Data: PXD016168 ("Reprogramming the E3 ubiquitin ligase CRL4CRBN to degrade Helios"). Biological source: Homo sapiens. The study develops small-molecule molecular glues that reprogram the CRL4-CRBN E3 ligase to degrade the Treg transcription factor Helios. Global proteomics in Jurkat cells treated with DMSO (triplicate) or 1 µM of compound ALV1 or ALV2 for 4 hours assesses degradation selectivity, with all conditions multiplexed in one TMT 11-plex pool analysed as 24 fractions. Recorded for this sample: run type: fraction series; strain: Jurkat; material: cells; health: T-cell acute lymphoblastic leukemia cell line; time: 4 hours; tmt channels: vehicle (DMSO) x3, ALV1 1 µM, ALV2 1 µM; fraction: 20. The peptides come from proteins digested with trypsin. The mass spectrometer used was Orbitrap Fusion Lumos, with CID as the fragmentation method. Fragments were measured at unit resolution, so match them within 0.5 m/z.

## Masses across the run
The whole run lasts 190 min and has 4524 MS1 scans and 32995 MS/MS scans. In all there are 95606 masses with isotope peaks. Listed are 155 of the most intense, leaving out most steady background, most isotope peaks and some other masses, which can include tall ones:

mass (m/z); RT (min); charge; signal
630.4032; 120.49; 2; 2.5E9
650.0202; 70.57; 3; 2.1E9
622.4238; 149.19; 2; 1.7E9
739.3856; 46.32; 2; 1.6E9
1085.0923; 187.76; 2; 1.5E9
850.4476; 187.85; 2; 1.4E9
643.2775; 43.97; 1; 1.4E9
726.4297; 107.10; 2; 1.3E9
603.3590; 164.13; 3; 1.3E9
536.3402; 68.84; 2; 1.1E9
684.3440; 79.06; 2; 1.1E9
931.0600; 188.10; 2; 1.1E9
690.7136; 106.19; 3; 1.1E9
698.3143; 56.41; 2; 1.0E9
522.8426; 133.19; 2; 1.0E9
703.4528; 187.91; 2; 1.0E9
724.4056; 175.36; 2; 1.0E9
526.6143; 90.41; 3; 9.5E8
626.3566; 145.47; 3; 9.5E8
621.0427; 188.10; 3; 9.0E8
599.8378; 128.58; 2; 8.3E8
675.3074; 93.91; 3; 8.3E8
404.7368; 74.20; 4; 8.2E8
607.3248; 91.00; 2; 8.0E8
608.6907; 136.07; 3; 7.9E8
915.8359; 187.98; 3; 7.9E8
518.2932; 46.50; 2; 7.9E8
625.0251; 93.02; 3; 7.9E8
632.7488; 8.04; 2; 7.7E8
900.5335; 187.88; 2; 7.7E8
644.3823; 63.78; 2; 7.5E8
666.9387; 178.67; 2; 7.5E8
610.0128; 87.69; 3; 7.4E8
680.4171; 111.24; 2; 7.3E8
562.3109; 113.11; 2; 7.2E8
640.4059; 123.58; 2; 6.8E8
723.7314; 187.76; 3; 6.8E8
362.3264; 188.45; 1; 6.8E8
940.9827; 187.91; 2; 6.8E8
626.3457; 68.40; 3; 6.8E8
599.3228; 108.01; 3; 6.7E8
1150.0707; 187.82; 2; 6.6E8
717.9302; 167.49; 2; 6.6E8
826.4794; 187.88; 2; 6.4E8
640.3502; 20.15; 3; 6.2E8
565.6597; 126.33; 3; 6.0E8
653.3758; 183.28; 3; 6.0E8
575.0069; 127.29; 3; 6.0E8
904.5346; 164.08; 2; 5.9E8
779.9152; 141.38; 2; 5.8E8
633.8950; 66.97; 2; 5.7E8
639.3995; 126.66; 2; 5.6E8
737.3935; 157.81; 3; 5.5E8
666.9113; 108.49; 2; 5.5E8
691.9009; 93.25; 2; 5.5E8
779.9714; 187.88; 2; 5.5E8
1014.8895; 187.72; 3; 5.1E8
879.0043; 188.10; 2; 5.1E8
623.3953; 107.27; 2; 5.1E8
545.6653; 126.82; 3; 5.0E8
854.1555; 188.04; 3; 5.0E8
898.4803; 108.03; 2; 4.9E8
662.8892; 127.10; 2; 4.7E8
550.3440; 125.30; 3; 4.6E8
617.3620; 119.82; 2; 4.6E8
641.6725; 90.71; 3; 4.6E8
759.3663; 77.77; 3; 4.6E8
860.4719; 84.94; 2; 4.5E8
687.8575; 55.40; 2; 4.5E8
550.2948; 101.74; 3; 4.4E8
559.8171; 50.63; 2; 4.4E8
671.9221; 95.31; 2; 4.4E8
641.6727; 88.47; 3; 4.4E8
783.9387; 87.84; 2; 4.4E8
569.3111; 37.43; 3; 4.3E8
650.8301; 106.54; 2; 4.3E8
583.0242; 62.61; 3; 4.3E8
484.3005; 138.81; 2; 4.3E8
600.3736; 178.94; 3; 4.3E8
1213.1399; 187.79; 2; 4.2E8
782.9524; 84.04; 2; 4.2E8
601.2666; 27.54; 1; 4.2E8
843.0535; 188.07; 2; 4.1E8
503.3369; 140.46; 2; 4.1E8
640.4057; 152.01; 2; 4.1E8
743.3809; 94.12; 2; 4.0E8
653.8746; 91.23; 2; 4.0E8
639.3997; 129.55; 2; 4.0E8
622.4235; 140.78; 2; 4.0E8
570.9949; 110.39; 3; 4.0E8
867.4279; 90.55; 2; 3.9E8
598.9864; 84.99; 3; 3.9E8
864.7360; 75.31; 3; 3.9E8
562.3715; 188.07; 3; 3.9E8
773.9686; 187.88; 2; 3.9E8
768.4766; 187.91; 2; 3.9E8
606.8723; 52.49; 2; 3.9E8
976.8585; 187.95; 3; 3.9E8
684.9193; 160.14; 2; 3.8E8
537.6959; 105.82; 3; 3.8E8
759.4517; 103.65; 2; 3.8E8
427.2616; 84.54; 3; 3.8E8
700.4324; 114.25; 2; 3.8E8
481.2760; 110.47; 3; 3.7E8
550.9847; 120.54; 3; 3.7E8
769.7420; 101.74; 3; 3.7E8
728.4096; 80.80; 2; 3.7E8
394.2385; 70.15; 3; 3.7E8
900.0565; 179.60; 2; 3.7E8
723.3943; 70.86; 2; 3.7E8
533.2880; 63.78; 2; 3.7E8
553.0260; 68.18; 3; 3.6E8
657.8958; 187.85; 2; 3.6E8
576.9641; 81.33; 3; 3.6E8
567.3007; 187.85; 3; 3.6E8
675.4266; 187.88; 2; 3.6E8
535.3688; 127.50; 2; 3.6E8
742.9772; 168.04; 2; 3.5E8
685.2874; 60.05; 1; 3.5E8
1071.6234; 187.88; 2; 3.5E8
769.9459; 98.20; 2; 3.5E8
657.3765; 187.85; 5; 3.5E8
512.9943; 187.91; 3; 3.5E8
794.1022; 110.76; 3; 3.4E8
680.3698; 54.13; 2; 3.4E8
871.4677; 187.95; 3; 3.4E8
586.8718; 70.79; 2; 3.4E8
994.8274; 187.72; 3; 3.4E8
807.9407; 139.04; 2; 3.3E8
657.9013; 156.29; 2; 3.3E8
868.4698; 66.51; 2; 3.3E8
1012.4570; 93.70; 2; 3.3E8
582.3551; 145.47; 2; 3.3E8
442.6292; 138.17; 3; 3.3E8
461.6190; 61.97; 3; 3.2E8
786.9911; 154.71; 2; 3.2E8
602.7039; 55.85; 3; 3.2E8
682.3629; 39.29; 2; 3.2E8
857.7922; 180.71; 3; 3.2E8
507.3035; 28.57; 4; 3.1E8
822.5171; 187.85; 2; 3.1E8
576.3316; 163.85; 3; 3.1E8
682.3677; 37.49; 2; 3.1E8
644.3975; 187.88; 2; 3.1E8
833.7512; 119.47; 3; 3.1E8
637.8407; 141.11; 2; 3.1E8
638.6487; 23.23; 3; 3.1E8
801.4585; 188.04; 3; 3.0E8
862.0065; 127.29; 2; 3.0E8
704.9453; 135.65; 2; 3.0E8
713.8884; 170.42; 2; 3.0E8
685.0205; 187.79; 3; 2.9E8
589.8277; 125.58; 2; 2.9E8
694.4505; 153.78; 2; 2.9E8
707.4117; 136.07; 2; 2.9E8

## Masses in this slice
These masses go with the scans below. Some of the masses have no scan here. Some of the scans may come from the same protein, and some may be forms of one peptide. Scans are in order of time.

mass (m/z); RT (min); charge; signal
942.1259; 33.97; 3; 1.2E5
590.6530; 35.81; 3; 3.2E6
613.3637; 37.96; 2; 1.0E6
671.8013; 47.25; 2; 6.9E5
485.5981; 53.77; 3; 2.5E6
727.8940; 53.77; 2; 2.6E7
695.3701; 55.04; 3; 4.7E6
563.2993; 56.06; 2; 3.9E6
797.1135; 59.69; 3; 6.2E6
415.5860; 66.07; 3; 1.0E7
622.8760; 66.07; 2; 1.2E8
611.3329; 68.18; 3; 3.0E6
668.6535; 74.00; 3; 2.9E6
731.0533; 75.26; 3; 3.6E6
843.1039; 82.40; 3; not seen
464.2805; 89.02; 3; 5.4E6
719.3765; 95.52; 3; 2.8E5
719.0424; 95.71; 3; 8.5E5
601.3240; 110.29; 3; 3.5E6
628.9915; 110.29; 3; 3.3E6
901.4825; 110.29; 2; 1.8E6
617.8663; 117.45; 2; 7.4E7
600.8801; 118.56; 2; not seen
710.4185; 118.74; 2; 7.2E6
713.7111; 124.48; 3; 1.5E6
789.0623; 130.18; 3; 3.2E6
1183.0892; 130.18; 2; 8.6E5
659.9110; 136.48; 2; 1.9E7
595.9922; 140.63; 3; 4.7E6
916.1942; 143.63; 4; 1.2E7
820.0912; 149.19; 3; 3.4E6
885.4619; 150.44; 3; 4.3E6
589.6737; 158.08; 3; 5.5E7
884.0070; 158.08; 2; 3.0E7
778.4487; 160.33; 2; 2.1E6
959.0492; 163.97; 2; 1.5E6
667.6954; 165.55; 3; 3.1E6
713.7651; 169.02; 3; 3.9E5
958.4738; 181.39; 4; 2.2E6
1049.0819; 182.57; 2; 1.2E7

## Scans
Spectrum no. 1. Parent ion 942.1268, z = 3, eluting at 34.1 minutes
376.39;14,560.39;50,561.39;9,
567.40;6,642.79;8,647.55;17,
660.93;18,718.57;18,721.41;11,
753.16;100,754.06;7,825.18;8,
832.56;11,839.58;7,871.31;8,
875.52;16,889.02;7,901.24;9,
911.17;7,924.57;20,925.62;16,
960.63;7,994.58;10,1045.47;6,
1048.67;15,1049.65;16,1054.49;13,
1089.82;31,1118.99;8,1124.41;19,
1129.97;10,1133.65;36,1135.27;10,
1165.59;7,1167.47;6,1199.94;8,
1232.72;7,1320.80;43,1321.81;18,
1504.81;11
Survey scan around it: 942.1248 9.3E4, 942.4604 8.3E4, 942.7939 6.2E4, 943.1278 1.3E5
Top candidate: (+229.16)-HEAPSSPISGQPC(+57.02)GDDQNASPSK(+229.16)
Posterior probability: 99%
Runners-up: none
Fragment annotation: 376.39: y1; 560.39: y3; 561.39: y3 13C; 567.40: b3; 647.55: y4; 660.93: b11++; 718.57: y5; 753.16: y12++; 832.56: y6; 875.52: b15++; 889.02: y15++; 960.63: y7; 1048.67: b8; 1089.82: b19++; 1124.41: b20-H2O++ or b20-NH3++; 1129.97: y20++; 1320.80: b11; 1321.81: b11 13C; 1504.81: y12

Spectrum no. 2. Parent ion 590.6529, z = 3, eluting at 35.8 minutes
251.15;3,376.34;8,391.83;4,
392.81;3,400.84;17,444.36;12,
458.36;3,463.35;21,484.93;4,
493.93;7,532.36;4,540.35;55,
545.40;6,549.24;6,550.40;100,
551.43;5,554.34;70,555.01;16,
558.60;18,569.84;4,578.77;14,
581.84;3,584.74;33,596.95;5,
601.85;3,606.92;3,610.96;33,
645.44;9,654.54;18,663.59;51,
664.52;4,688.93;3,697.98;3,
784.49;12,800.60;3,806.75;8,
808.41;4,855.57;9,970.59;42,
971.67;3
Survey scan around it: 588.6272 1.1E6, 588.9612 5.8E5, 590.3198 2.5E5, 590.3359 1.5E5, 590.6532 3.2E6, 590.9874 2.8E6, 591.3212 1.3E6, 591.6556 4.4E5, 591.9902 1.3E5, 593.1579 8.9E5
Top candidate: (+229.16)-VDNPEADHLSSK(+229.16)
Posterior probability: 99%
Runners-up: none
Fragment annotation: 376.34: y1; 400.84: y5++; 444.36: b2; 458.36: y6++; 463.35: y2; 484.93: y7-H2O++; 493.93: y7++; 532.36: y3-H2O; 540.35: b3-H2O; 545.40: b8-H2O++; 550.40: y3; 551.43: y3 13C; 554.34: b8++; 558.60: y8++; 584.74: precursor-H2O+++; 601.85: b9-H2O++; 606.92: y9++; 610.96: b9++; 645.44: b10-H2O++ or y4-H2O; 654.54: b10++; 663.59: y4; 664.52: y4 13C; 688.93: b11-H2O++; 697.98: b11++; 784.49: b5; 800.60: y5; 855.57: b6; 970.59: b7; 971.67: b7 13C

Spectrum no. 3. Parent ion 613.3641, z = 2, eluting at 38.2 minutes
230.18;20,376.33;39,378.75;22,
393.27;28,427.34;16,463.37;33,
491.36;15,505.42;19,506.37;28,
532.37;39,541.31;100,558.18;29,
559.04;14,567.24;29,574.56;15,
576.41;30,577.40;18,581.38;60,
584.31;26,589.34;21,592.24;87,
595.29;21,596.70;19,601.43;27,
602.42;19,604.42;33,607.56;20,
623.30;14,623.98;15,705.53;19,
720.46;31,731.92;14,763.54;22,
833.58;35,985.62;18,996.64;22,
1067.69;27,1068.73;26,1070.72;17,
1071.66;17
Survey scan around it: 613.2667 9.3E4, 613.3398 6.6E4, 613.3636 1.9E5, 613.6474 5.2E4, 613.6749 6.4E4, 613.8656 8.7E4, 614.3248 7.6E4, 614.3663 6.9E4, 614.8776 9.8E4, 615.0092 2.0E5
Top candidate: (+229.16)-FELSGSK(+229.16)
Posterior probability: 90%
Runners-up: none
Fragment annotation: 376.33: y1; 463.37: y2; 506.37: b2; 601.43: b3-H2O; 604.42: precursor-H2O++; 607.56: y4; 720.46: y5; 763.54: b5

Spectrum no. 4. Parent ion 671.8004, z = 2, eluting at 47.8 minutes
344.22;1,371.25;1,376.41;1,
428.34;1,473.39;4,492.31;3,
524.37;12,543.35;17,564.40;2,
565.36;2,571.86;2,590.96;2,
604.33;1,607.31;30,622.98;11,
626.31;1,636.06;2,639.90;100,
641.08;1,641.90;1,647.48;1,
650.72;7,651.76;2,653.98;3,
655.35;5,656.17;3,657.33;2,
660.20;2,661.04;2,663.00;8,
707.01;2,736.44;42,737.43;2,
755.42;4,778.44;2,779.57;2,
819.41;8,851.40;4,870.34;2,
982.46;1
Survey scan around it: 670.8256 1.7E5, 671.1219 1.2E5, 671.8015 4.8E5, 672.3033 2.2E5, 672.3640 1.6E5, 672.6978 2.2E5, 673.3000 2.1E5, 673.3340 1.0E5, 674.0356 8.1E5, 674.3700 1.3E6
Top candidate: (+229.16)-M(+15.99)DDPDYWR
Posterior probability: 98%
Runners-up: none
Fragment annotation: 492.31: b2; 524.37: y3; 607.31: b3; 663.00: precursor-H2O++; 736.44: y5; 737.43: y5 13C; 819.41: b5; 851.40: y6; 982.46: b6

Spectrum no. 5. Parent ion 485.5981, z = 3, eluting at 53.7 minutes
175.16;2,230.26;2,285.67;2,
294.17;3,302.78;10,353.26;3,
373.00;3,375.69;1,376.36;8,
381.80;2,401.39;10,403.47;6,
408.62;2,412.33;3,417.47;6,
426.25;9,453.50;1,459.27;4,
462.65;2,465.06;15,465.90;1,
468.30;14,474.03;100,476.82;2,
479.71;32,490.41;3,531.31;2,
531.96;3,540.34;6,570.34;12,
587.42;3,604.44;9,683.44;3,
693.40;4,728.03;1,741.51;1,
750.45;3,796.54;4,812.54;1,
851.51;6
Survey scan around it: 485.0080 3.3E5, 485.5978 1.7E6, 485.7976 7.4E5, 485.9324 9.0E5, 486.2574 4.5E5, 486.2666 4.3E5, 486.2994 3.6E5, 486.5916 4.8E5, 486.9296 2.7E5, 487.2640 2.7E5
Top candidate: (+229.16)-WYNGTNNK(+229.16)
Posterior probability: 99%
Runners-up: none
Fragment annotation: 302.78: y3++; 353.26: y4++; 376.36: y1; 381.80: y5++; 417.47: b5-H2O++; 426.25: b5++; 474.03: b6-H2O++; 479.71: precursor-H2O+++; 490.41: y2; 540.34: b7++; 587.42: y3-NH3; 604.44: y3; 693.40: b3; 750.45: b4; 851.51: b5

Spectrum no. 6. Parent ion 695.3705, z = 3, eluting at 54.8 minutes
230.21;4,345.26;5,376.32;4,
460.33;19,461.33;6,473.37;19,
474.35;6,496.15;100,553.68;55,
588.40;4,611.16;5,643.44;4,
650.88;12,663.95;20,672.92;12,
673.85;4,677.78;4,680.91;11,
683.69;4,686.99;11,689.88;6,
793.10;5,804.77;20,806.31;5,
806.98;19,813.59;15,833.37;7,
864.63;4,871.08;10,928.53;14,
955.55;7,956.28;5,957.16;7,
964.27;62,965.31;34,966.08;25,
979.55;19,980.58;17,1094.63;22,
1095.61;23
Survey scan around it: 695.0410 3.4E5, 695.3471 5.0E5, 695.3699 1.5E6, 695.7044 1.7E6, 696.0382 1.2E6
Top candidate: (+229.16)-DDQYLDDC(+57.02)K(+229.16)PK(+229.16)
Posterior probability: 99%
Runners-up: none
Fragment annotation: 345.26: b1; 376.32: y1; 460.33: b2; 461.33: b2 13C; 473.37: y2; 474.35: y2 13C; 496.15: y4++; 553.68: y5++; 588.40: b3; 611.16: y6++; 864.63: b5; 979.55: b6; 1094.63: b7

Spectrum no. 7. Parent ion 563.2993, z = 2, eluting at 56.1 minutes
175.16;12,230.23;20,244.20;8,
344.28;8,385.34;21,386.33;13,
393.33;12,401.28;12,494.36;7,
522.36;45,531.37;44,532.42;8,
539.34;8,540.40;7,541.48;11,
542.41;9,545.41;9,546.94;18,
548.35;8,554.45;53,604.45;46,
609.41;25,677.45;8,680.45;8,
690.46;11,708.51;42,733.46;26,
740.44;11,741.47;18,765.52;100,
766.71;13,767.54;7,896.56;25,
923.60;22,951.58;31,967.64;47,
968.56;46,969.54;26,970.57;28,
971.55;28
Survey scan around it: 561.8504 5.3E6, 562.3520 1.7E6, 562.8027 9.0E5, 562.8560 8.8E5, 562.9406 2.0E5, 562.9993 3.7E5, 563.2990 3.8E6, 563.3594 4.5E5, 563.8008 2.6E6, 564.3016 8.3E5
Top candidate: (+229.16)-YESVGWR
Posterior probability: 99%
Runners-up: none
Fragment annotation: 175.16: y1; 344.28: y2-NH3; 393.33: b1; 401.28: y3-NH3; 494.36: a2; 522.36: b2; 554.45: precursor-H2O++; 604.45: y5; 609.41: b3; 680.45: a4; 690.46: b4-H2O; 708.51: b4; 733.46: y6; 765.52: b5; 766.71: b5 13C; 923.60: a6; 951.58: b6

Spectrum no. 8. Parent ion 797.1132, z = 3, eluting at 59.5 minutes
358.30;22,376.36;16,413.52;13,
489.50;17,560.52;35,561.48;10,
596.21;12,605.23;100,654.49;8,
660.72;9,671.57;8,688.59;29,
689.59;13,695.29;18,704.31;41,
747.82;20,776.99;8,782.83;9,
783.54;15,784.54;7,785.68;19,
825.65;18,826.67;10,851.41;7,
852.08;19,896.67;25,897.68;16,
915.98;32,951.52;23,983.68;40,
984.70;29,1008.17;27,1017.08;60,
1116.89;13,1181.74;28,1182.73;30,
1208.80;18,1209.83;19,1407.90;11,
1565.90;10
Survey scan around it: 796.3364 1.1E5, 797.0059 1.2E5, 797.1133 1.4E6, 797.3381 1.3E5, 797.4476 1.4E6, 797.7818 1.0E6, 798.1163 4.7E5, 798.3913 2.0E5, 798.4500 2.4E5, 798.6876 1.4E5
Top candidate: (+229.16)-QPAQELSPTPGGTAHQALK(+229.16)
Posterior probability: 99%
Runners-up: none
Fragment annotation: 358.30: b1; 376.36: y1; 413.52: y5++; 489.50: y2; 560.52: y3; 561.48: y3 13C; 605.23: y10++; 654.49: b4; 671.57: y4-NH3; 688.59: y4; 689.59: y4 13C; 704.31: y12++; 747.82: y13++ or b13++; 782.83: b14++; 783.54: b5; 784.54: b5 13C; 825.65: y5; 826.67: y5 13C; 851.41: b15++; 896.67: y6; 897.68: y6 13C; 983.68: b7; 984.70: b7 13C; 1181.74: b9; 1208.80: y10

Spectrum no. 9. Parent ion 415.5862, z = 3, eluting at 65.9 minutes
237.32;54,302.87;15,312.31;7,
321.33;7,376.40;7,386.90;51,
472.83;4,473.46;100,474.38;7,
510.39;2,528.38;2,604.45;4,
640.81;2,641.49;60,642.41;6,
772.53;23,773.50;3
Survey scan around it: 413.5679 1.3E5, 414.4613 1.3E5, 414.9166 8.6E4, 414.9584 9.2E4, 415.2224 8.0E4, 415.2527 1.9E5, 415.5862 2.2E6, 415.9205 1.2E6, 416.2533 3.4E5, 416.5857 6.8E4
Top candidate: (+229.16)-NPSLMPK(+229.16)
Posterior probability: 98%
Runners-up: none
Fragment annotation: 237.32: y2++; 302.87: y3++; 312.31: b4-H2O++; 321.33: b4++; 376.40: y1; 386.90: b5++; 473.46: y2; 474.38: y2 13C; 510.39: b3-H2O; 528.38: b3; 604.45: y3; 641.49: b4; 642.41: b4 13C; 772.53: b5; 773.50: b5 13C

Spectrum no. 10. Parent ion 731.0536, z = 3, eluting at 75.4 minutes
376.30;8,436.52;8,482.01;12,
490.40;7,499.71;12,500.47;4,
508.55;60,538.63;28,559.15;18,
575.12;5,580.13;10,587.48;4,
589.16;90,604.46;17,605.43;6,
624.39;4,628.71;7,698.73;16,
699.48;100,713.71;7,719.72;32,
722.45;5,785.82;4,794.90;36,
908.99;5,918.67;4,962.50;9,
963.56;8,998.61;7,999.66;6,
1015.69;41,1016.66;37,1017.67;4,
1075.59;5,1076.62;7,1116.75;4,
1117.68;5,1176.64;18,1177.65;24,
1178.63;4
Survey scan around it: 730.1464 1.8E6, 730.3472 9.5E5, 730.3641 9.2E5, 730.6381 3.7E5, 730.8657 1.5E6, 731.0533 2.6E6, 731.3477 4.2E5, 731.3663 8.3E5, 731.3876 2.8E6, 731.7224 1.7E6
Top candidate: (+229.16)-SPATSC(+57.02)ELTPSNLNNK(+229.16)
Posterior probability: 90%
Runners-up: none
Fragment annotation: 376.30: y1; 482.01: b7++; 490.40: y2; 508.55: y7++; 538.63: b8++; 559.15: y8++; 580.13: b9-H2O++; 587.48: y3-NH3; 589.16: b9++; 604.46: y3; 605.43: y3 13C; 699.48: y4-H2O; 918.67: y6; 962.50: b7; 998.61: y7-NH3; 1015.69: y7; 1075.59: b8; 1116.75: y8; 1176.64: b9

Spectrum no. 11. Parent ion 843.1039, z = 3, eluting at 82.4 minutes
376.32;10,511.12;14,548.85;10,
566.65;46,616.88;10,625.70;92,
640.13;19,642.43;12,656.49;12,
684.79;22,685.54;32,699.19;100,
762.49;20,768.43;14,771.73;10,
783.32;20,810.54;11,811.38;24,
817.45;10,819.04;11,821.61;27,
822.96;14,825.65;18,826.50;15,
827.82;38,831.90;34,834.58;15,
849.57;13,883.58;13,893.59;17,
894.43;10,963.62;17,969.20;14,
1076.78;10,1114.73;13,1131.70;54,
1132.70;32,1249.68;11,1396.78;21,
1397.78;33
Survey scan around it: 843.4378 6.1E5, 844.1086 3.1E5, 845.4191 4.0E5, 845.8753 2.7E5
Top candidate: (+229.16)-PLSDHLQNDFPANSGNNTK(+229.16)
Posterior probability: 99%
Runners-up: none
Fragment annotation: 376.32: y1; 511.12: b7++; 566.65: y9++; 625.70: b9++; 640.13: y10++; 642.43: b4; 699.19: b10++; 762.49: y5; 783.32: b12++; 849.57: y6; 883.58: b14++; 963.62: y7; 969.20: b16++; 1076.78: b18++; 1131.70: y9; 1132.70: y9 13C; 1249.68: b9; 1396.78: b10

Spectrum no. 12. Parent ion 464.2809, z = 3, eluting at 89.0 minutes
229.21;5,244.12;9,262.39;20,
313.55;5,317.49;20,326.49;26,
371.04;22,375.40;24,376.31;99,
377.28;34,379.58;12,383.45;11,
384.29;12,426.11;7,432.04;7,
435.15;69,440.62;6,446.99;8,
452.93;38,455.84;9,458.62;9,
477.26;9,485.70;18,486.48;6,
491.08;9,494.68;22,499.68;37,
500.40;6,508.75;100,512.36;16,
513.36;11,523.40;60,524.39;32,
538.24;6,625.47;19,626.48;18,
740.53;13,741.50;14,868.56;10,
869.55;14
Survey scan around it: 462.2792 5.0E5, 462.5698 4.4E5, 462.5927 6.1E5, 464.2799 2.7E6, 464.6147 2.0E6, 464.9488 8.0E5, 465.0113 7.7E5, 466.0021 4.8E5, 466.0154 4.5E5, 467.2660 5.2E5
Top candidate: RILELDQFK(+229.16)
Posterior probability: 99%
Runners-up: none
Fragment annotation: 262.39: y2++; 313.55: b5++; 326.49: y3++; 371.04: b6++; 376.31: y1; 377.28: y1 13C; 435.15: b7++; 440.62: y5++; 458.62: precursor-H2O+++; 508.75: b8++; 512.36: b4; 523.40: y2; 625.47: b5; 740.53: b6; 868.56: b7

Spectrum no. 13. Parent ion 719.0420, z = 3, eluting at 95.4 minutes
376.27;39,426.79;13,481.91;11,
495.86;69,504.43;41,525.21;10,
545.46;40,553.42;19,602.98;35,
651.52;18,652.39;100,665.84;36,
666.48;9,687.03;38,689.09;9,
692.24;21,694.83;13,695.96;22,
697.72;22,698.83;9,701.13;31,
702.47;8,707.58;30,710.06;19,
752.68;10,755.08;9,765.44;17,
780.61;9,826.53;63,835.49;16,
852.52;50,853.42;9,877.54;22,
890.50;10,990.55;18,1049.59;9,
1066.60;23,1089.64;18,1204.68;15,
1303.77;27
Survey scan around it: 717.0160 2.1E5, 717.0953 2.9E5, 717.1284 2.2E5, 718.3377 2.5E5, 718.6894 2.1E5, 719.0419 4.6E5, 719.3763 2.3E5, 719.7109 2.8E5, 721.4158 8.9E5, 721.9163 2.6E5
Top candidate: (+229.16)-DSGYPQIVDVSNM(+15.99)QK(+229.16)
Posterior probability: 99%
Runners-up: none
Fragment annotation: 376.27: y1; 426.79: y5++; 495.86: b7++; 504.43: y2; 545.46: b8++; 602.98: b9++; 651.52: y3; 652.39: b4 or b10++; 687.03: b11-H2O++; 695.96: b11++; 752.68: y11++; 765.44: y4; 826.53: b13++; 835.49: y5-NH3; 852.52: y5; 853.42: y5 13C; 877.54: b6; 890.50: b14++; 990.55: b7; 1049.59: y7-NH3; 1066.60: y7; 1089.64: b8; 1204.68: b9; 1303.77: b10

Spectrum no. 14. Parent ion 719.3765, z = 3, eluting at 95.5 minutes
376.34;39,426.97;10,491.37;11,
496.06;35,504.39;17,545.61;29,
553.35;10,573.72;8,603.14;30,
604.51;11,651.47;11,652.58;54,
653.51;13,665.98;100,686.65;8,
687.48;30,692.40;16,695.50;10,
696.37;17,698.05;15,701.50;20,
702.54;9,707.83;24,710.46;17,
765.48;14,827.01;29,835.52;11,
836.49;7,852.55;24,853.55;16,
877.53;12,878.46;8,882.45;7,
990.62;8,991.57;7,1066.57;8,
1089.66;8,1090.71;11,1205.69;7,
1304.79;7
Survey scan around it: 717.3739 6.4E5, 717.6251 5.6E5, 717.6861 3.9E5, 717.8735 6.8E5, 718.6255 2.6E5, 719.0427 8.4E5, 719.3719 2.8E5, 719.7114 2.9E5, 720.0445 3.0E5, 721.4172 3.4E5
Top candidate: (+229.16)-DSGYPQIVDVSNM(+15.99)QK(+229.16) picked at isotope +1
Posterior probability: 85%
Runners-up: (+229.16)-DSGYPQ(+0.98)IVDVSNM(+15.99)QK(+229.16) (confidence 10%)
The 1 Da shift has two readings: isotope or deamidation.
Fragment annotation (first sequence): 376.34: y1; 426.97: y5++; 496.06: b7++; 504.39: y2; 545.61: b8++; 603.14: b9++; 651.47: y3; 652.58: b10++; 765.48: y4; 835.52: y5-NH3; 836.49: y5-NH3 13C; 852.55: y5; 853.55: y5 13C; 877.53: b6; 878.46: b6 13C; 990.62: b7; 1066.57: y7; 1089.66: b8

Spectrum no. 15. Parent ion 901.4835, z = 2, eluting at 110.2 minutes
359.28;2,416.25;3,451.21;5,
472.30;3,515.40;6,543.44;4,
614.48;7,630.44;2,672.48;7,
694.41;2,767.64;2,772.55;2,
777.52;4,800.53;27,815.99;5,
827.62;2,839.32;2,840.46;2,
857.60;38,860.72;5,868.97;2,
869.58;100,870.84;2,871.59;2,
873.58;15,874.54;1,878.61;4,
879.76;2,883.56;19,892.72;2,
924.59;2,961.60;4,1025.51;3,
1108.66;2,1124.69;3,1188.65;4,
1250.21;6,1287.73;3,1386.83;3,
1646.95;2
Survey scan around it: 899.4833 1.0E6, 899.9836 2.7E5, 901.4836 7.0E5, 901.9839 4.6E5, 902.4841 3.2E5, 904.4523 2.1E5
Top candidate: (+229.16)-WVVYTTEM(+15.99)NGK(+229.16)
Posterior probability: 90%
Runners-up: none
Fragment annotation: 359.28: y1-NH3; 515.40: b2; 614.48: b3; 694.41: y4; 777.52: b4; 878.61: b5; 879.76: b5 13C; 892.72: precursor-H2O++; 961.60: b6-H2O; 1025.51: y7; 1108.66: b7; 1188.65: y8; 1287.73: y9; 1386.83: y10

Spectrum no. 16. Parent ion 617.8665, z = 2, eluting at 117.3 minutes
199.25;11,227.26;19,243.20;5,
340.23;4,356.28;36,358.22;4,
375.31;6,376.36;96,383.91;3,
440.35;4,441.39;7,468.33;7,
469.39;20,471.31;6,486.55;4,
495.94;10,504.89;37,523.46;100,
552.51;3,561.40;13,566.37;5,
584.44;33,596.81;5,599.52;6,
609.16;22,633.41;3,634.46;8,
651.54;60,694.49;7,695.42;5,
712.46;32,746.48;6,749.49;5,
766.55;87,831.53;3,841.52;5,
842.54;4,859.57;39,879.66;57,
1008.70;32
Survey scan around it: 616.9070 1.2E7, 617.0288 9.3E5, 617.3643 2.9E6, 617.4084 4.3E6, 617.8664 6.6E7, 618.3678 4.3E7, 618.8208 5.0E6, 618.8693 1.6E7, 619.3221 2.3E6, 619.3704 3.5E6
Against scan 12, the neutral mass is about 156.10 Da lighter. Recurring here: scan 12's y1, y2 and y5++. Shifted by that mass: scan 12's b4 to 356.28 (b3 here), b5 to 469.39 (b4 here), b6 to 584.44 (b5 here), b7 to 712.46 (b6 here).
Top candidate: ILELDQFK(+229.16)
Posterior probability: 99%
Runners-up: none
Fragment annotation: 199.25: a2; 227.26: b2; 356.28: b3; 376.36: y1; 383.91: y4++; 440.35: y5++; 441.39: a4; 469.39: b4; 495.94: y6-H2O++; 504.89: y6++; 523.46: y2; 552.51: y7-H2O++; 561.40: y7++; 566.37: b5-H2O; 584.44: b5; 609.16: precursor-H2O++; 633.41: y3-H2O; 634.46: y3-NH3; 651.54: y3; 694.49: b6-H2O; 712.46: b6; 749.49: y4-NH3; 766.55: y4; 831.53: a7; 841.52: b7-H2O; 859.57: b7; 879.66: y5; 1008.70: y6

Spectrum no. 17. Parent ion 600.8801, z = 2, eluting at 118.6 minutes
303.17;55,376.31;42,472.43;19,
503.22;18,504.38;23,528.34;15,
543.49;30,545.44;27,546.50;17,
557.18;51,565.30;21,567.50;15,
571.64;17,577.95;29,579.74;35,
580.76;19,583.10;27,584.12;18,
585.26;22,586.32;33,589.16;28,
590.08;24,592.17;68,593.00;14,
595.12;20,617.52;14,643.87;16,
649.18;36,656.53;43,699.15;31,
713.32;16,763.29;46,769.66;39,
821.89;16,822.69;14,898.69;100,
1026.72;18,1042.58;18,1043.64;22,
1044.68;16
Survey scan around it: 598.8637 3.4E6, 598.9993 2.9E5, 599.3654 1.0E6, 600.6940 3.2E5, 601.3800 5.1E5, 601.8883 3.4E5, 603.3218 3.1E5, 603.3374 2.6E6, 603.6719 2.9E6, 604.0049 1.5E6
Top candidate: (+229.16)-SLLLLEQR
Posterior probability: 99%
Runners-up: none
Fragment annotation: 303.17: y2; 528.34: y4-NH3; 543.49: b3; 545.44: y4; 592.17: precursor-H2O++; 656.53: b4; 769.66: b5; 898.69: b6; 1026.72: b7

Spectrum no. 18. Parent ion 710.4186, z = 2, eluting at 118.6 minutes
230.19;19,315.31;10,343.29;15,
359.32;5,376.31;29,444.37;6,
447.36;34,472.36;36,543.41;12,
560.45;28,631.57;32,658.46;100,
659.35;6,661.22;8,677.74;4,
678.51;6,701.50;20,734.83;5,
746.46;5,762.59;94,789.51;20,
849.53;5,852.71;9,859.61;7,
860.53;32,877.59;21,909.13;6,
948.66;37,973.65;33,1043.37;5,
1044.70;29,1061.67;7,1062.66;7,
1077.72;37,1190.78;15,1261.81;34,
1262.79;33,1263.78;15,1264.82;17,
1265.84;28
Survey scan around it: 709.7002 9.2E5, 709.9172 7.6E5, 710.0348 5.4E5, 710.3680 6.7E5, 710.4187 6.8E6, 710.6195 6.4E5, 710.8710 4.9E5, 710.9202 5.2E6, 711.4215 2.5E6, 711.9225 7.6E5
Top candidate: (+229.16)-LEADMALAK(+229.16)
Posterior probability: 99%
Runners-up: none
Fragment annotation: 315.31: a1; 343.29: b1; 359.32: y1-NH3; 376.31: y1; 444.37: a2; 447.36: y2; 472.36: b2; 543.41: b3; 560.45: y3; 631.57: y4; 658.46: b4; 659.35: b4 13C; 701.50: precursor-H2O++; 762.59: y5; 789.51: b5; 859.61: y6-H2O; 860.53: b6; 877.59: y6; 948.66: y7; 973.65: b7; 1044.70: b8; 1077.72: y8

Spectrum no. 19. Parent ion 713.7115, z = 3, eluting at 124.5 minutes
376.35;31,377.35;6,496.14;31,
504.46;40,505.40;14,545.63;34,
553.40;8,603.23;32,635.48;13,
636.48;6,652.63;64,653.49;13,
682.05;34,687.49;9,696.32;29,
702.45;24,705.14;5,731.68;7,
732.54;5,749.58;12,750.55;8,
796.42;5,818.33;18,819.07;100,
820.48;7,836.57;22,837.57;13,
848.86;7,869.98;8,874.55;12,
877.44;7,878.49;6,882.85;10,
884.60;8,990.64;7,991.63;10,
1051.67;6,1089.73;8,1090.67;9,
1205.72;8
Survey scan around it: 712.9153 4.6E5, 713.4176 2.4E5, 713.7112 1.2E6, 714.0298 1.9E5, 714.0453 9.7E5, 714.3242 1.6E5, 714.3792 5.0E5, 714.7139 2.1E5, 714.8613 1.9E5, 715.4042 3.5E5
Compared with scan 13, this peptide measures about 15.99 Da lighter. Shared peaks include that scan's b6, b7, b7++, b8, b8++, b9++, y1 and y2. Shifted by that mass, divided by the ion's charge: that scan's b13++ to 818.33, b14++ to 882.85, y3 to 635.48, y4 to 749.58, y5 to 836.57.
Top candidate: (+229.16)-DSGYPQIVDVSNMQK(+229.16)
Posterior probability: 99%
Runners-up: none
Fragment annotation: 376.35: y1; 377.35: y1 13C; 496.14: b7++; 504.46: y2; 505.40: y2 13C; 545.63: b8++; 603.23: b9++; 635.48: y3; 636.48: y3 13C; 652.63: b10++; 696.32: y10++ or b11++; 749.58: y4; 750.55: y4 13C; 818.33: b13++; 836.57: y5; 837.57: y5 13C; 877.44: b6; 882.85: b14++; 990.64: b7; 1089.73: b8

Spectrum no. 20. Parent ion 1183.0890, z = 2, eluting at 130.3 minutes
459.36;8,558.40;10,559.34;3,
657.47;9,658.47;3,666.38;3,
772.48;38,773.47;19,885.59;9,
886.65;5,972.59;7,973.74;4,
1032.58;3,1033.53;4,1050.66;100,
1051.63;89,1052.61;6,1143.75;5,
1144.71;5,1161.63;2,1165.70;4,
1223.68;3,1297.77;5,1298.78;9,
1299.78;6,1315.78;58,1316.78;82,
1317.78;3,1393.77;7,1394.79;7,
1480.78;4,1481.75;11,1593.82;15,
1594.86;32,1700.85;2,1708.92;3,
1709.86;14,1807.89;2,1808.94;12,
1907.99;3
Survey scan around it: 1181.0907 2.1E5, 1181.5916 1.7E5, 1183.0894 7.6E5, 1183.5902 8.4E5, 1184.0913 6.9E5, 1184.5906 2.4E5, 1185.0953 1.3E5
Top candidate: (+229.16)-GTAVVDLSGNGDPSSIC(+57.02)TVMR
Posterior probability: 99%
Runners-up: none
Fragment annotation: 459.36: b3; 558.40: b4; 559.34: b4 13C; 657.47: b5; 658.47: b5 13C; 666.38: y5; 772.48: b6; 773.47: b6 13C; 885.59: b7; 886.65: b7 13C; 972.59: b8; 973.74: b8 13C; 1032.58: y9-H2O; 1033.53: y9-NH3; 1050.66: y9; 1143.75: b10; 1165.70: y10; 1297.77: b12-H2O; 1298.78: b12-NH3; 1299.78: b12-NH3 13C; 1315.78: b12; 1393.77: y13; 1394.79: b13-H2O; 1480.78: y14; 1481.75: b14-H2O; 1593.82: y15; 1708.92: y16; 1807.89: y17

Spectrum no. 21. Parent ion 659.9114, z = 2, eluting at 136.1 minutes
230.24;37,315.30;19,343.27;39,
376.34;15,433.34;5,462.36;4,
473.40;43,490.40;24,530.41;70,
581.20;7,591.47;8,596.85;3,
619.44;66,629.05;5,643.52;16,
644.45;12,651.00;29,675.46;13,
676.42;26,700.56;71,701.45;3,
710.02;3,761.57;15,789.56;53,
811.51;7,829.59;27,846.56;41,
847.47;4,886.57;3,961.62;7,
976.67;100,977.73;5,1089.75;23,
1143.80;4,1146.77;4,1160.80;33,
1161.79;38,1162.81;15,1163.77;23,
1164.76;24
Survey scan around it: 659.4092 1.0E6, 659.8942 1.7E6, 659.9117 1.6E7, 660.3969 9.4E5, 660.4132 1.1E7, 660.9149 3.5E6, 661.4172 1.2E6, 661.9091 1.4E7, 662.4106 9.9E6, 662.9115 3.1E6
Top candidate: (+229.16)-IFEGLGPK(+229.16)
Posterior probability: 99%
Runners-up: none
Fragment annotation: 315.30: a1; 343.27: b1; 376.34: y1; 462.36: a2; 473.40: y2; 490.40: b2; 530.41: y3; 591.47: a3; 619.44: b3; 643.52: y4; 651.00: precursor-H2O++; 676.42: b4; 700.56: y5; 701.45: y5 13C; 761.57: a5; 789.56: b5; 811.51: y6-H2O; 829.59: y6; 846.56: b6; 847.47: b6 13C; 976.67: y7; 977.73: y7 13C

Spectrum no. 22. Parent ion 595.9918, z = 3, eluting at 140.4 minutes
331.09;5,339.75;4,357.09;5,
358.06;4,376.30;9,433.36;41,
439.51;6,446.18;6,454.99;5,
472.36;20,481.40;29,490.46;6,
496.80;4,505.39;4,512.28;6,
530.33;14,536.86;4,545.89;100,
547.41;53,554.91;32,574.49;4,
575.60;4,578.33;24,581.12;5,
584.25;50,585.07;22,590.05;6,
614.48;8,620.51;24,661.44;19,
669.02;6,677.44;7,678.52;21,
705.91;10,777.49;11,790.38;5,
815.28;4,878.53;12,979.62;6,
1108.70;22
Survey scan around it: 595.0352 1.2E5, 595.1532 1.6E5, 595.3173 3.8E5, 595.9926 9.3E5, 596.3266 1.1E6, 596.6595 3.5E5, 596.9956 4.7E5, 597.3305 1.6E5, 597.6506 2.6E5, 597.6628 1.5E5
Relative to scan 15, the neutral mass is about 16.00 Da lighter. Recurring here: scan 15's b3, b4, b5 and b7. Shifted by that mass: that scan's y4 to 678.52.
Top candidate: (+229.16)-WVVYTTEMNGK(+229.16)
Posterior probability: 99%
Runners-up: none
Fragment annotation: 339.75: y4++; 376.30: y1; 433.36: y2; 454.99: y6++; 481.40: b6-H2O++; 490.46: b6++; 505.39: y7++; 530.33: y3-NH3; 545.89: b7-H2O++; 547.41: y3; 554.91: b7++; 614.48: b3; 620.51: b8++; 661.44: y4-NH3; 678.52: y4; 705.91: b10++; 777.49: b4; 878.53: b5; 979.62: b6; 1108.70: b7

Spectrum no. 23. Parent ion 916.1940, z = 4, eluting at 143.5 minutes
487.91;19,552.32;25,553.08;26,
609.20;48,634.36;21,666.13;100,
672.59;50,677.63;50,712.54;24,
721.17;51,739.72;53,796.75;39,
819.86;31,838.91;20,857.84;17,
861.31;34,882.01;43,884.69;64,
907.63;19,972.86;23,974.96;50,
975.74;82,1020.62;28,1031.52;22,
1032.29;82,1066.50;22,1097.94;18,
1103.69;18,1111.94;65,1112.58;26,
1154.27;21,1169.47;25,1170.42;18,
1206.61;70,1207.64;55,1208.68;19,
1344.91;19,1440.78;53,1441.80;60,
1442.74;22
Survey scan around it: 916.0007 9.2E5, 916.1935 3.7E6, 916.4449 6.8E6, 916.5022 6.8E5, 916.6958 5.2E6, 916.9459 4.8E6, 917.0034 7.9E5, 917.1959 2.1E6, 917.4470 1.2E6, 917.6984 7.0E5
Top candidate: (+229.16)-K(+229.16)EEEELNFNEDILC(+57.02)PHGELC(+57.02)ISENER
Posterior probability: 99%
Runners-up: none
Fragment annotation: 487.91: b4++; 552.32: b5++; 609.20: b6++; 634.36: y5; 666.13: b7++; 672.59: y11++; 721.17: y12++; 739.72: b8++; 796.75: b9++; 819.86: b16+++; 838.91: b17+++; 857.84: y14++; 861.31: b10++; 907.63: y7; 972.86: b20+++; 974.96: b12++ or b4; 1020.62: y8; 1031.52: b13++; 1103.69: b5; 1111.94: b14++; 1206.61: y10; 1207.64: y10 13C; 1344.91: y22++; 1440.78: y12

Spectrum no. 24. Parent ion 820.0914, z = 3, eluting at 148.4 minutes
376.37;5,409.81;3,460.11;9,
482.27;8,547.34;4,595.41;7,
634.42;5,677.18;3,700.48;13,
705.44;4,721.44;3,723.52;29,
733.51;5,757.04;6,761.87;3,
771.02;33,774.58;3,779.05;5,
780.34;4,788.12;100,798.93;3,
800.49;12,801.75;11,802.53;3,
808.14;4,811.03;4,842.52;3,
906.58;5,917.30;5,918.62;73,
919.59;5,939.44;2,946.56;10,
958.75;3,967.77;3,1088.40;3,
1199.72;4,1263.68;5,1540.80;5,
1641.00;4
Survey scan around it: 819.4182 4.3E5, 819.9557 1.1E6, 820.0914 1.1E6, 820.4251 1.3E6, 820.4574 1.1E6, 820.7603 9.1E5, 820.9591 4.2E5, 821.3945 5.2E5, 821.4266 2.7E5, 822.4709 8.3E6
Top candidate: (+229.16)-FWAANVPPSEALQPSSSPSTR
Posterior probability: 90%
Runners-up: none
Fragment annotation: 409.81: y8++; 460.11: b6++; 547.34: y5; 700.48: b11++; 705.44: b4; 721.44: y7; 757.04: b12++; 771.02: y15++; 800.49: y8-H2O; 918.62: b6; 919.59: b6 13C; 946.56: y9; 1199.72: b9; 1540.80: y15; 1641.00: b13

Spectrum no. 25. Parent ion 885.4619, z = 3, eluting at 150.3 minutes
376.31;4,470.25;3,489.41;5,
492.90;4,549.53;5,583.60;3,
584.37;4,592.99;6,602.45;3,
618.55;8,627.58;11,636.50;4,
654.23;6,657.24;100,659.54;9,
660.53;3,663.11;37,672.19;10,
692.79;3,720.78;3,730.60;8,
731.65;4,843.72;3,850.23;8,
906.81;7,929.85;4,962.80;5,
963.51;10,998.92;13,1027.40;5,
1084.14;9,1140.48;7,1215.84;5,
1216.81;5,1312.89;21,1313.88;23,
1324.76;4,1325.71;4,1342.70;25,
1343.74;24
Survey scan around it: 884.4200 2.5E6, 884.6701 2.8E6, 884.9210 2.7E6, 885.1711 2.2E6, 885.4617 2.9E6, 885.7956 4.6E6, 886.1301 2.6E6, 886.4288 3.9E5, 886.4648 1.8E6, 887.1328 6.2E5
Top candidate: (+229.16)-VDHGEGC(+57.02)LSSAPPC(+57.02)DIAGLLK(+229.16)
Posterior probability: 99%
Runners-up: none
Fragment annotation: 376.31: y1; 489.41: y2; 492.90: b7++; 549.53: b8++; 592.99: b9++; 602.45: y3; 627.58: b10-H2O++; 636.50: b10++; 657.24: y10++; 659.54: y4; 660.53: y4 13C; 663.11: b11-H2O++; 672.19: b11++; 730.60: y5; 731.65: y5 13C; 843.72: y6; 998.92: b17++; 1215.84: y9; 1312.89: y10; 1324.76: b11-H2O; 1325.71: b11-H2O 13C; 1342.70: b11; 1343.74: b11 13C

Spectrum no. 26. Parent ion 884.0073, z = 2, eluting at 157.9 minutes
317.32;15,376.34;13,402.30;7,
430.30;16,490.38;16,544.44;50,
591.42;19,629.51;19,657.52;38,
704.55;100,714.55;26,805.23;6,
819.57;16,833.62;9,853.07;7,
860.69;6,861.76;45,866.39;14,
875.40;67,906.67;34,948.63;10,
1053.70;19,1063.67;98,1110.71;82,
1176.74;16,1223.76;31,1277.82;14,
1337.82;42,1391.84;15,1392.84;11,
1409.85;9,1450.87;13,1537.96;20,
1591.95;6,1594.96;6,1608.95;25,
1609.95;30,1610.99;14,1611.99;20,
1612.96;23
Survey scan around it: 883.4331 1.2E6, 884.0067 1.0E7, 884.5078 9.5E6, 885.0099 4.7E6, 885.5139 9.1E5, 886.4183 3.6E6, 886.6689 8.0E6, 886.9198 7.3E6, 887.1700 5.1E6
Top candidate: (+229.16)-SINLGFSDLTNK(+229.16)
Posterior probability: 99%
Runners-up: none
Fragment annotation: 317.32: b1; 376.34: y1; 402.30: a2; 430.30: b2; 490.38: y2; 544.44: b3; 591.42: y3; 629.51: a4; 657.52: b4; 704.55: y4; 714.55: b5; 819.57: y5; 833.62: a6; 861.76: b6; 875.40: precursor-H2O++; 906.67: y6; 948.63: b7; 1053.70: y7; 1063.67: b8; 1110.71: y8; 1176.74: b9; 1223.76: y9; 1277.82: b10; 1337.82: y10; 1391.84: b11; 1392.84: b11 13C; 1450.87: y11

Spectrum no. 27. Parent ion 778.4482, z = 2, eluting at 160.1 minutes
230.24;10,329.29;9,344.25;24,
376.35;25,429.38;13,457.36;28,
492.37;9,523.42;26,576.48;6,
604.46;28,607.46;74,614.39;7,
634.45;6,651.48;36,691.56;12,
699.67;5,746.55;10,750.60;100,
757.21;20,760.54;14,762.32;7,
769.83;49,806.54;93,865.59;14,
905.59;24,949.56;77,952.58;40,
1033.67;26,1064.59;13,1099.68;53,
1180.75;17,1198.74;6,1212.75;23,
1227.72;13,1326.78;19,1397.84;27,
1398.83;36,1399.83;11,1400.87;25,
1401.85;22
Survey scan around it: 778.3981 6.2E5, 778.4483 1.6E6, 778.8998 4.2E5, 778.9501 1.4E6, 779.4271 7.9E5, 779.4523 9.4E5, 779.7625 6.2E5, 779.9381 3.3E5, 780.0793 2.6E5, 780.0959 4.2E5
Top candidate: (+229.16)-NLFSDVQFK(+229.16)
Posterior probability: 99%
Runners-up: none
Fragment annotation: 344.25: b1; 376.35: y1; 429.38: a2; 457.36: b2; 523.42: y2; 576.48: a3; 604.46: b3; 634.45: y3-NH3; 651.48: y3; 691.56: b4; 750.60: y4; 769.83: precursor-H2O++; 806.54: b5; 865.59: y5; 905.59: b6; 952.58: y6; 1033.67: b7; 1099.68: y7; 1180.75: b8; 1212.75: y8

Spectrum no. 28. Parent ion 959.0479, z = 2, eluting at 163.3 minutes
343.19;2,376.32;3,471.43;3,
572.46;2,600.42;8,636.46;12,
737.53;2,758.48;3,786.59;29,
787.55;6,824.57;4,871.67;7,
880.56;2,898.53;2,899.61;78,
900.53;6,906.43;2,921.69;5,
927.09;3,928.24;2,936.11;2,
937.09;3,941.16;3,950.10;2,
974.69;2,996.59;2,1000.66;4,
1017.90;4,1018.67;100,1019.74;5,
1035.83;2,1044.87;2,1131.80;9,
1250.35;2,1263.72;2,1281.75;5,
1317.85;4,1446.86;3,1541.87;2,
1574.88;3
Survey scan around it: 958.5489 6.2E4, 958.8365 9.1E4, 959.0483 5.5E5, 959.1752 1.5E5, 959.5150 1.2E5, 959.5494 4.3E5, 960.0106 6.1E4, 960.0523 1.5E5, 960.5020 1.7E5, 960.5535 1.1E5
Top candidate: (+229.16)-IQEWIPPSTPYK(+229.16)
Posterior probability: 99%
Runners-up: none
Fragment annotation: 376.32: y1; 471.43: b2; 572.46: a3; 600.42: b3; 636.46: y3; 737.53: y4; 758.48: a4; 786.59: b4; 787.55: b4 13C; 824.57: y5; 871.67: a5; 899.61: b5; 900.53: b5 13C; 921.69: y6; 996.59: b6; 1000.66: y7-H2O; 1018.67: y7; 1019.74: y7 13C; 1131.80: y8; 1281.75: b9; 1317.85: y9; 1446.86: y10; 1541.87: b11; 1574.88: y11

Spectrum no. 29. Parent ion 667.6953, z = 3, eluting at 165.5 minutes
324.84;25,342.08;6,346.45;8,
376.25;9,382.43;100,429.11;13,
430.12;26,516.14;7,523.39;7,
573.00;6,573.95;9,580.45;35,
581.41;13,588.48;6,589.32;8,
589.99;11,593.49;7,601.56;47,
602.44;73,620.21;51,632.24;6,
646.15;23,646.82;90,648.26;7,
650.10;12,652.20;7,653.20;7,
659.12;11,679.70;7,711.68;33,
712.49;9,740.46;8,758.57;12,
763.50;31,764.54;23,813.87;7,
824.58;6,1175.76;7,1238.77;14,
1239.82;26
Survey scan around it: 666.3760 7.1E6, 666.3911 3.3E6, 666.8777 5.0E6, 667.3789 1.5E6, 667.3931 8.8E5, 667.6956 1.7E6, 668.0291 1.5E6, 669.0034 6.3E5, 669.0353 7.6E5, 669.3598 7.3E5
Top candidate: (+229.16)-RFDDPGLM(+15.99)LMGFK(+229.16)
Posterior probability: 98%
Runners-up: none
Fragment annotation: 324.84: b3++; 376.25: y1; 382.43: b4++; 516.14: b7++; 523.39: y2; 580.45: y3; 581.41: y3 13C; 589.32: b8++; 620.21: y9++; 646.15: b9++; 711.68: b10++; 763.50: b4; 824.58: y5; 1238.77: y9

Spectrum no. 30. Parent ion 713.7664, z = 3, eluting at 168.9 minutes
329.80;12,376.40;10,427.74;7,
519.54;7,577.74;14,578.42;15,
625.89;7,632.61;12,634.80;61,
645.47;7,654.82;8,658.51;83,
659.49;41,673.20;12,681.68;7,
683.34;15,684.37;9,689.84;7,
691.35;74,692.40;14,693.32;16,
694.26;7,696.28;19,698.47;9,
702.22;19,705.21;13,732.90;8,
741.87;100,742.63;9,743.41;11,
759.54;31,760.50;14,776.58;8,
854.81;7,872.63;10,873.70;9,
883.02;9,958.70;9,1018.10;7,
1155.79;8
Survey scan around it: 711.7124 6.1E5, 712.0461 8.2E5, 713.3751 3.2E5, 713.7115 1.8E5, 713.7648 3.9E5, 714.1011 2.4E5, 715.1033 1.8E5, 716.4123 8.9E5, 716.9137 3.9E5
Top candidate: (+229.16)-IAQLSESPVILTPNAK(+229.16)
Posterior probability: 90%
Runners-up: none
Fragment annotation: 329.80: y4++; 376.40: y1; 519.54: b8-H2O++; 577.74: b9++; 634.80: b10++ or y10++; 658.51: y4; 659.49: y4 13C; 691.35: b11++; 741.87: b12++; 743.41: y12++; 759.54: y5; 760.50: y5 13C; 872.63: y6; 958.70: b7

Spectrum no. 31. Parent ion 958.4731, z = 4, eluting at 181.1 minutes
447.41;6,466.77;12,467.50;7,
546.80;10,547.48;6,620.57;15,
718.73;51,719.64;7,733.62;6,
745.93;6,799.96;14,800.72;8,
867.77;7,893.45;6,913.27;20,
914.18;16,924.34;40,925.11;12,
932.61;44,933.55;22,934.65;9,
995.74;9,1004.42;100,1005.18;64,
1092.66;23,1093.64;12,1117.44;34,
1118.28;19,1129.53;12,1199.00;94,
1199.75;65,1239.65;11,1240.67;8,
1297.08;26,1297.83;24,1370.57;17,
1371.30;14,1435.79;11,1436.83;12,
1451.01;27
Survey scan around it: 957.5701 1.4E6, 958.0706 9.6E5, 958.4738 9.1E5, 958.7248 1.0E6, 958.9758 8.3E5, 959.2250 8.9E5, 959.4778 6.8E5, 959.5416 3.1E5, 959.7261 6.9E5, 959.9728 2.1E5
Top candidate: (+229.16)-DVVVINLQNHEENLC(+57.02)PEYPVFC(+57.02)PNNC(+57.02)AK(+229.16)
Posterior probability: 90%
Runners-up: none
Fragment annotation: 447.41: y2; 466.77: y6++; 546.80: y7++; 620.57: y8++; 718.73: y10++; 745.93: b11++; 799.96: y11++; 867.77: b13++; 913.27: y13++; 924.34: b14++; 932.61: y6; 933.55: y6 13C; 1004.42: b15++; 1092.66: y7 or b8-H2O; 1117.44: b17++; 1199.00: b18++; 1239.65: y8; 1240.67: y8 13C; 1297.08: b20++; 1370.57: b21++; 1435.79: y10; 1436.83: y10 13C

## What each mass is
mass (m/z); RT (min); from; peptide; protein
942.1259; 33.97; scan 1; (+229.16)-HEAPSSPISGQPC(+57.02)GDDQNASPSK(+229.16); NCOR1
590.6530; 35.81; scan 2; (+229.16)-VDNPEADHLSSK(+229.16); MGA
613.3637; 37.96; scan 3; (+229.16)-FELSGSK(+229.16); MGA
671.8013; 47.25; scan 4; (+229.16)-M(+15.99)DDPDYWR; BOP1
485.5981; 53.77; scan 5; (+229.16)-WYNGTNNK(+229.16); GOT1
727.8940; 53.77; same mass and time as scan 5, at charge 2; (+229.16)-WYNGTNNK(+229.16); GOT1
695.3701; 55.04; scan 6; (+229.16)-DDQYLDDC(+57.02)K(+229.16)PK(+229.16); MED12
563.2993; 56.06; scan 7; (+229.16)-YESVGWR; ARHGAP11A
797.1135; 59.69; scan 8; (+229.16)-QPAQELSPTPGGTAHQALK(+229.16); CEP131
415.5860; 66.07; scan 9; (+229.16)-NPSLMPK(+229.16); SUPT16H
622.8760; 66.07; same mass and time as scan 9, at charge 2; (+229.16)-NPSLMPK(+229.16); SUPT16H
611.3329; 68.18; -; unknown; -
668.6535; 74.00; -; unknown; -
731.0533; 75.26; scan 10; (+229.16)-SPATSC(+57.02)ELTPSNLNNK(+229.16); ARHGAP11A
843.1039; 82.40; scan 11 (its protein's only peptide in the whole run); (+229.16)-PLSDHLQNDFPANSGNNTK(+229.16); ZFYVE9 (rests on one peptide)
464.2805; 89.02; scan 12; RILELDQFK(+229.16); XRCC6
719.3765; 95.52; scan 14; (+229.16)-DSGYPQIVDVSNM(+15.99)QK(+229.16) picked at isotope +1; MGA
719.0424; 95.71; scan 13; (+229.16)-DSGYPQIVDVSNM(+15.99)QK(+229.16); MGA
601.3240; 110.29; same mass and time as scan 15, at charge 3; (+229.16)-WVVYTTEM(+15.99)NGK(+229.16); NDUFA12
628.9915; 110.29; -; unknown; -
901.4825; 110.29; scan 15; (+229.16)-WVVYTTEM(+15.99)NGK(+229.16); NDUFA12
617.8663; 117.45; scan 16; ILELDQFK(+229.16); XRCC6
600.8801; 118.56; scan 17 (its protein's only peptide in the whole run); (+229.16)-SLLLLEQR; SPIDR (rests on one peptide)
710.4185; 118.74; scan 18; (+229.16)-LEADMALAK(+229.16); CEP131
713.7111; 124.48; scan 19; (+229.16)-DSGYPQIVDVSNMQK(+229.16); MGA
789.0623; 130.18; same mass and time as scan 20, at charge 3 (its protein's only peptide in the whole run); (+229.16)-GTAVVDLSGNGDPSSIC(+57.02)TVMR; RARS2 (rests on one peptide)
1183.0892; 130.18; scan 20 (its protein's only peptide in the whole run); (+229.16)-GTAVVDLSGNGDPSSIC(+57.02)TVMR; RARS2 (rests on one peptide)
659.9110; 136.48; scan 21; (+229.16)-IFEGLGPK(+229.16); NCOR1
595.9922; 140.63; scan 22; (+229.16)-WVVYTTEMNGK(+229.16); NDUFA12
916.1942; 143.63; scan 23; (+229.16)-K(+229.16)EEEELNFNEDILC(+57.02)PHGELC(+57.02)ISENER; USP48
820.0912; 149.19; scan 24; (+229.16)-FWAANVPPSEALQPSSSPSTR; ARAP1
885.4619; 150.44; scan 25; (+229.16)-VDHGEGC(+57.02)LSSAPPC(+57.02)DIAGLLK(+229.16); ARHGAP11A (or a close relative)
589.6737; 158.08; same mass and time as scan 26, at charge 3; (+229.16)-SINLGFSDLTNK(+229.16); SUPT16H
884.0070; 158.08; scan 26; (+229.16)-SINLGFSDLTNK(+229.16); SUPT16H
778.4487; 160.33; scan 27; (+229.16)-NLFSDVQFK(+229.16); XRCC6
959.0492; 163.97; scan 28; (+229.16)-IQEWIPPSTPYK(+229.16); NDUFA12
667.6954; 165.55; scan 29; (+229.16)-RFDDPGLM(+15.99)LMGFK(+229.16); XRCC6
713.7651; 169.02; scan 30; (+229.16)-IAQLSESPVILTPNAK(+229.16); ARHGAP11A
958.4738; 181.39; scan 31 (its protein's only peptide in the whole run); (+229.16)-DVVVINLQNHEENLC(+57.02)PEYPVFC(+57.02)PNNC(+57.02)AK(+229.16); TRAF5 (rests on one peptide)
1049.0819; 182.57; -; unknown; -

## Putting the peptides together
- Scans 1 and 21: 2 peptides of Nuclear receptor corepressor 1 (NCOR1, O75376). These scans cover residues 153-175 and 253-260 of its 2440 residues.
- Scans 2, 3, 13, 14 and 19: 3 peptides of MAX gene-associated protein (MGA, Q8IWI9). These scans cover residues 433-444, 2140-2146 and 2724-2738 of its 3065 residues.
- Scans 7, 10, 25 and 30: 4 peptides of Rho GTPase-activating protein 11A (ARHGAP11A, Q6P4F7). These scans cover residues 102-122, 312-327, 457-463 and 559-574 of its 1023 residues. 1 of the peptides could also come from a close relative.
- Scans 8 and 18: 2 peptides of Centrosomal protein of 131 kDa (CEP131, Q9UPN4). These scans cover residues 375-393 and 907-915 of its 1083 residues.
- Scans 9 and 26: 2 peptides of FACT complex subunit SPT16 (SUPT16H, Q9Y5B9). These scans cover residues 378-389 and 514-520 of its 1047 residues.
- Scans 12, 16, 27 and 29: 4 peptides of X-ray repair cross-complementing protein 6 (XRCC6, P12956). These scans cover residues 115-123, 152-160 and 339-351 of its 609 residues.
- Scans 15, 22 and 28: 2 peptides of NADH dehydrogenase [ubiquinone] 1 alpha subcomplex subunit 12 (NDUFA12, Q9UI09). These scans cover residues 61-71 and 134-145 of its 145 residues.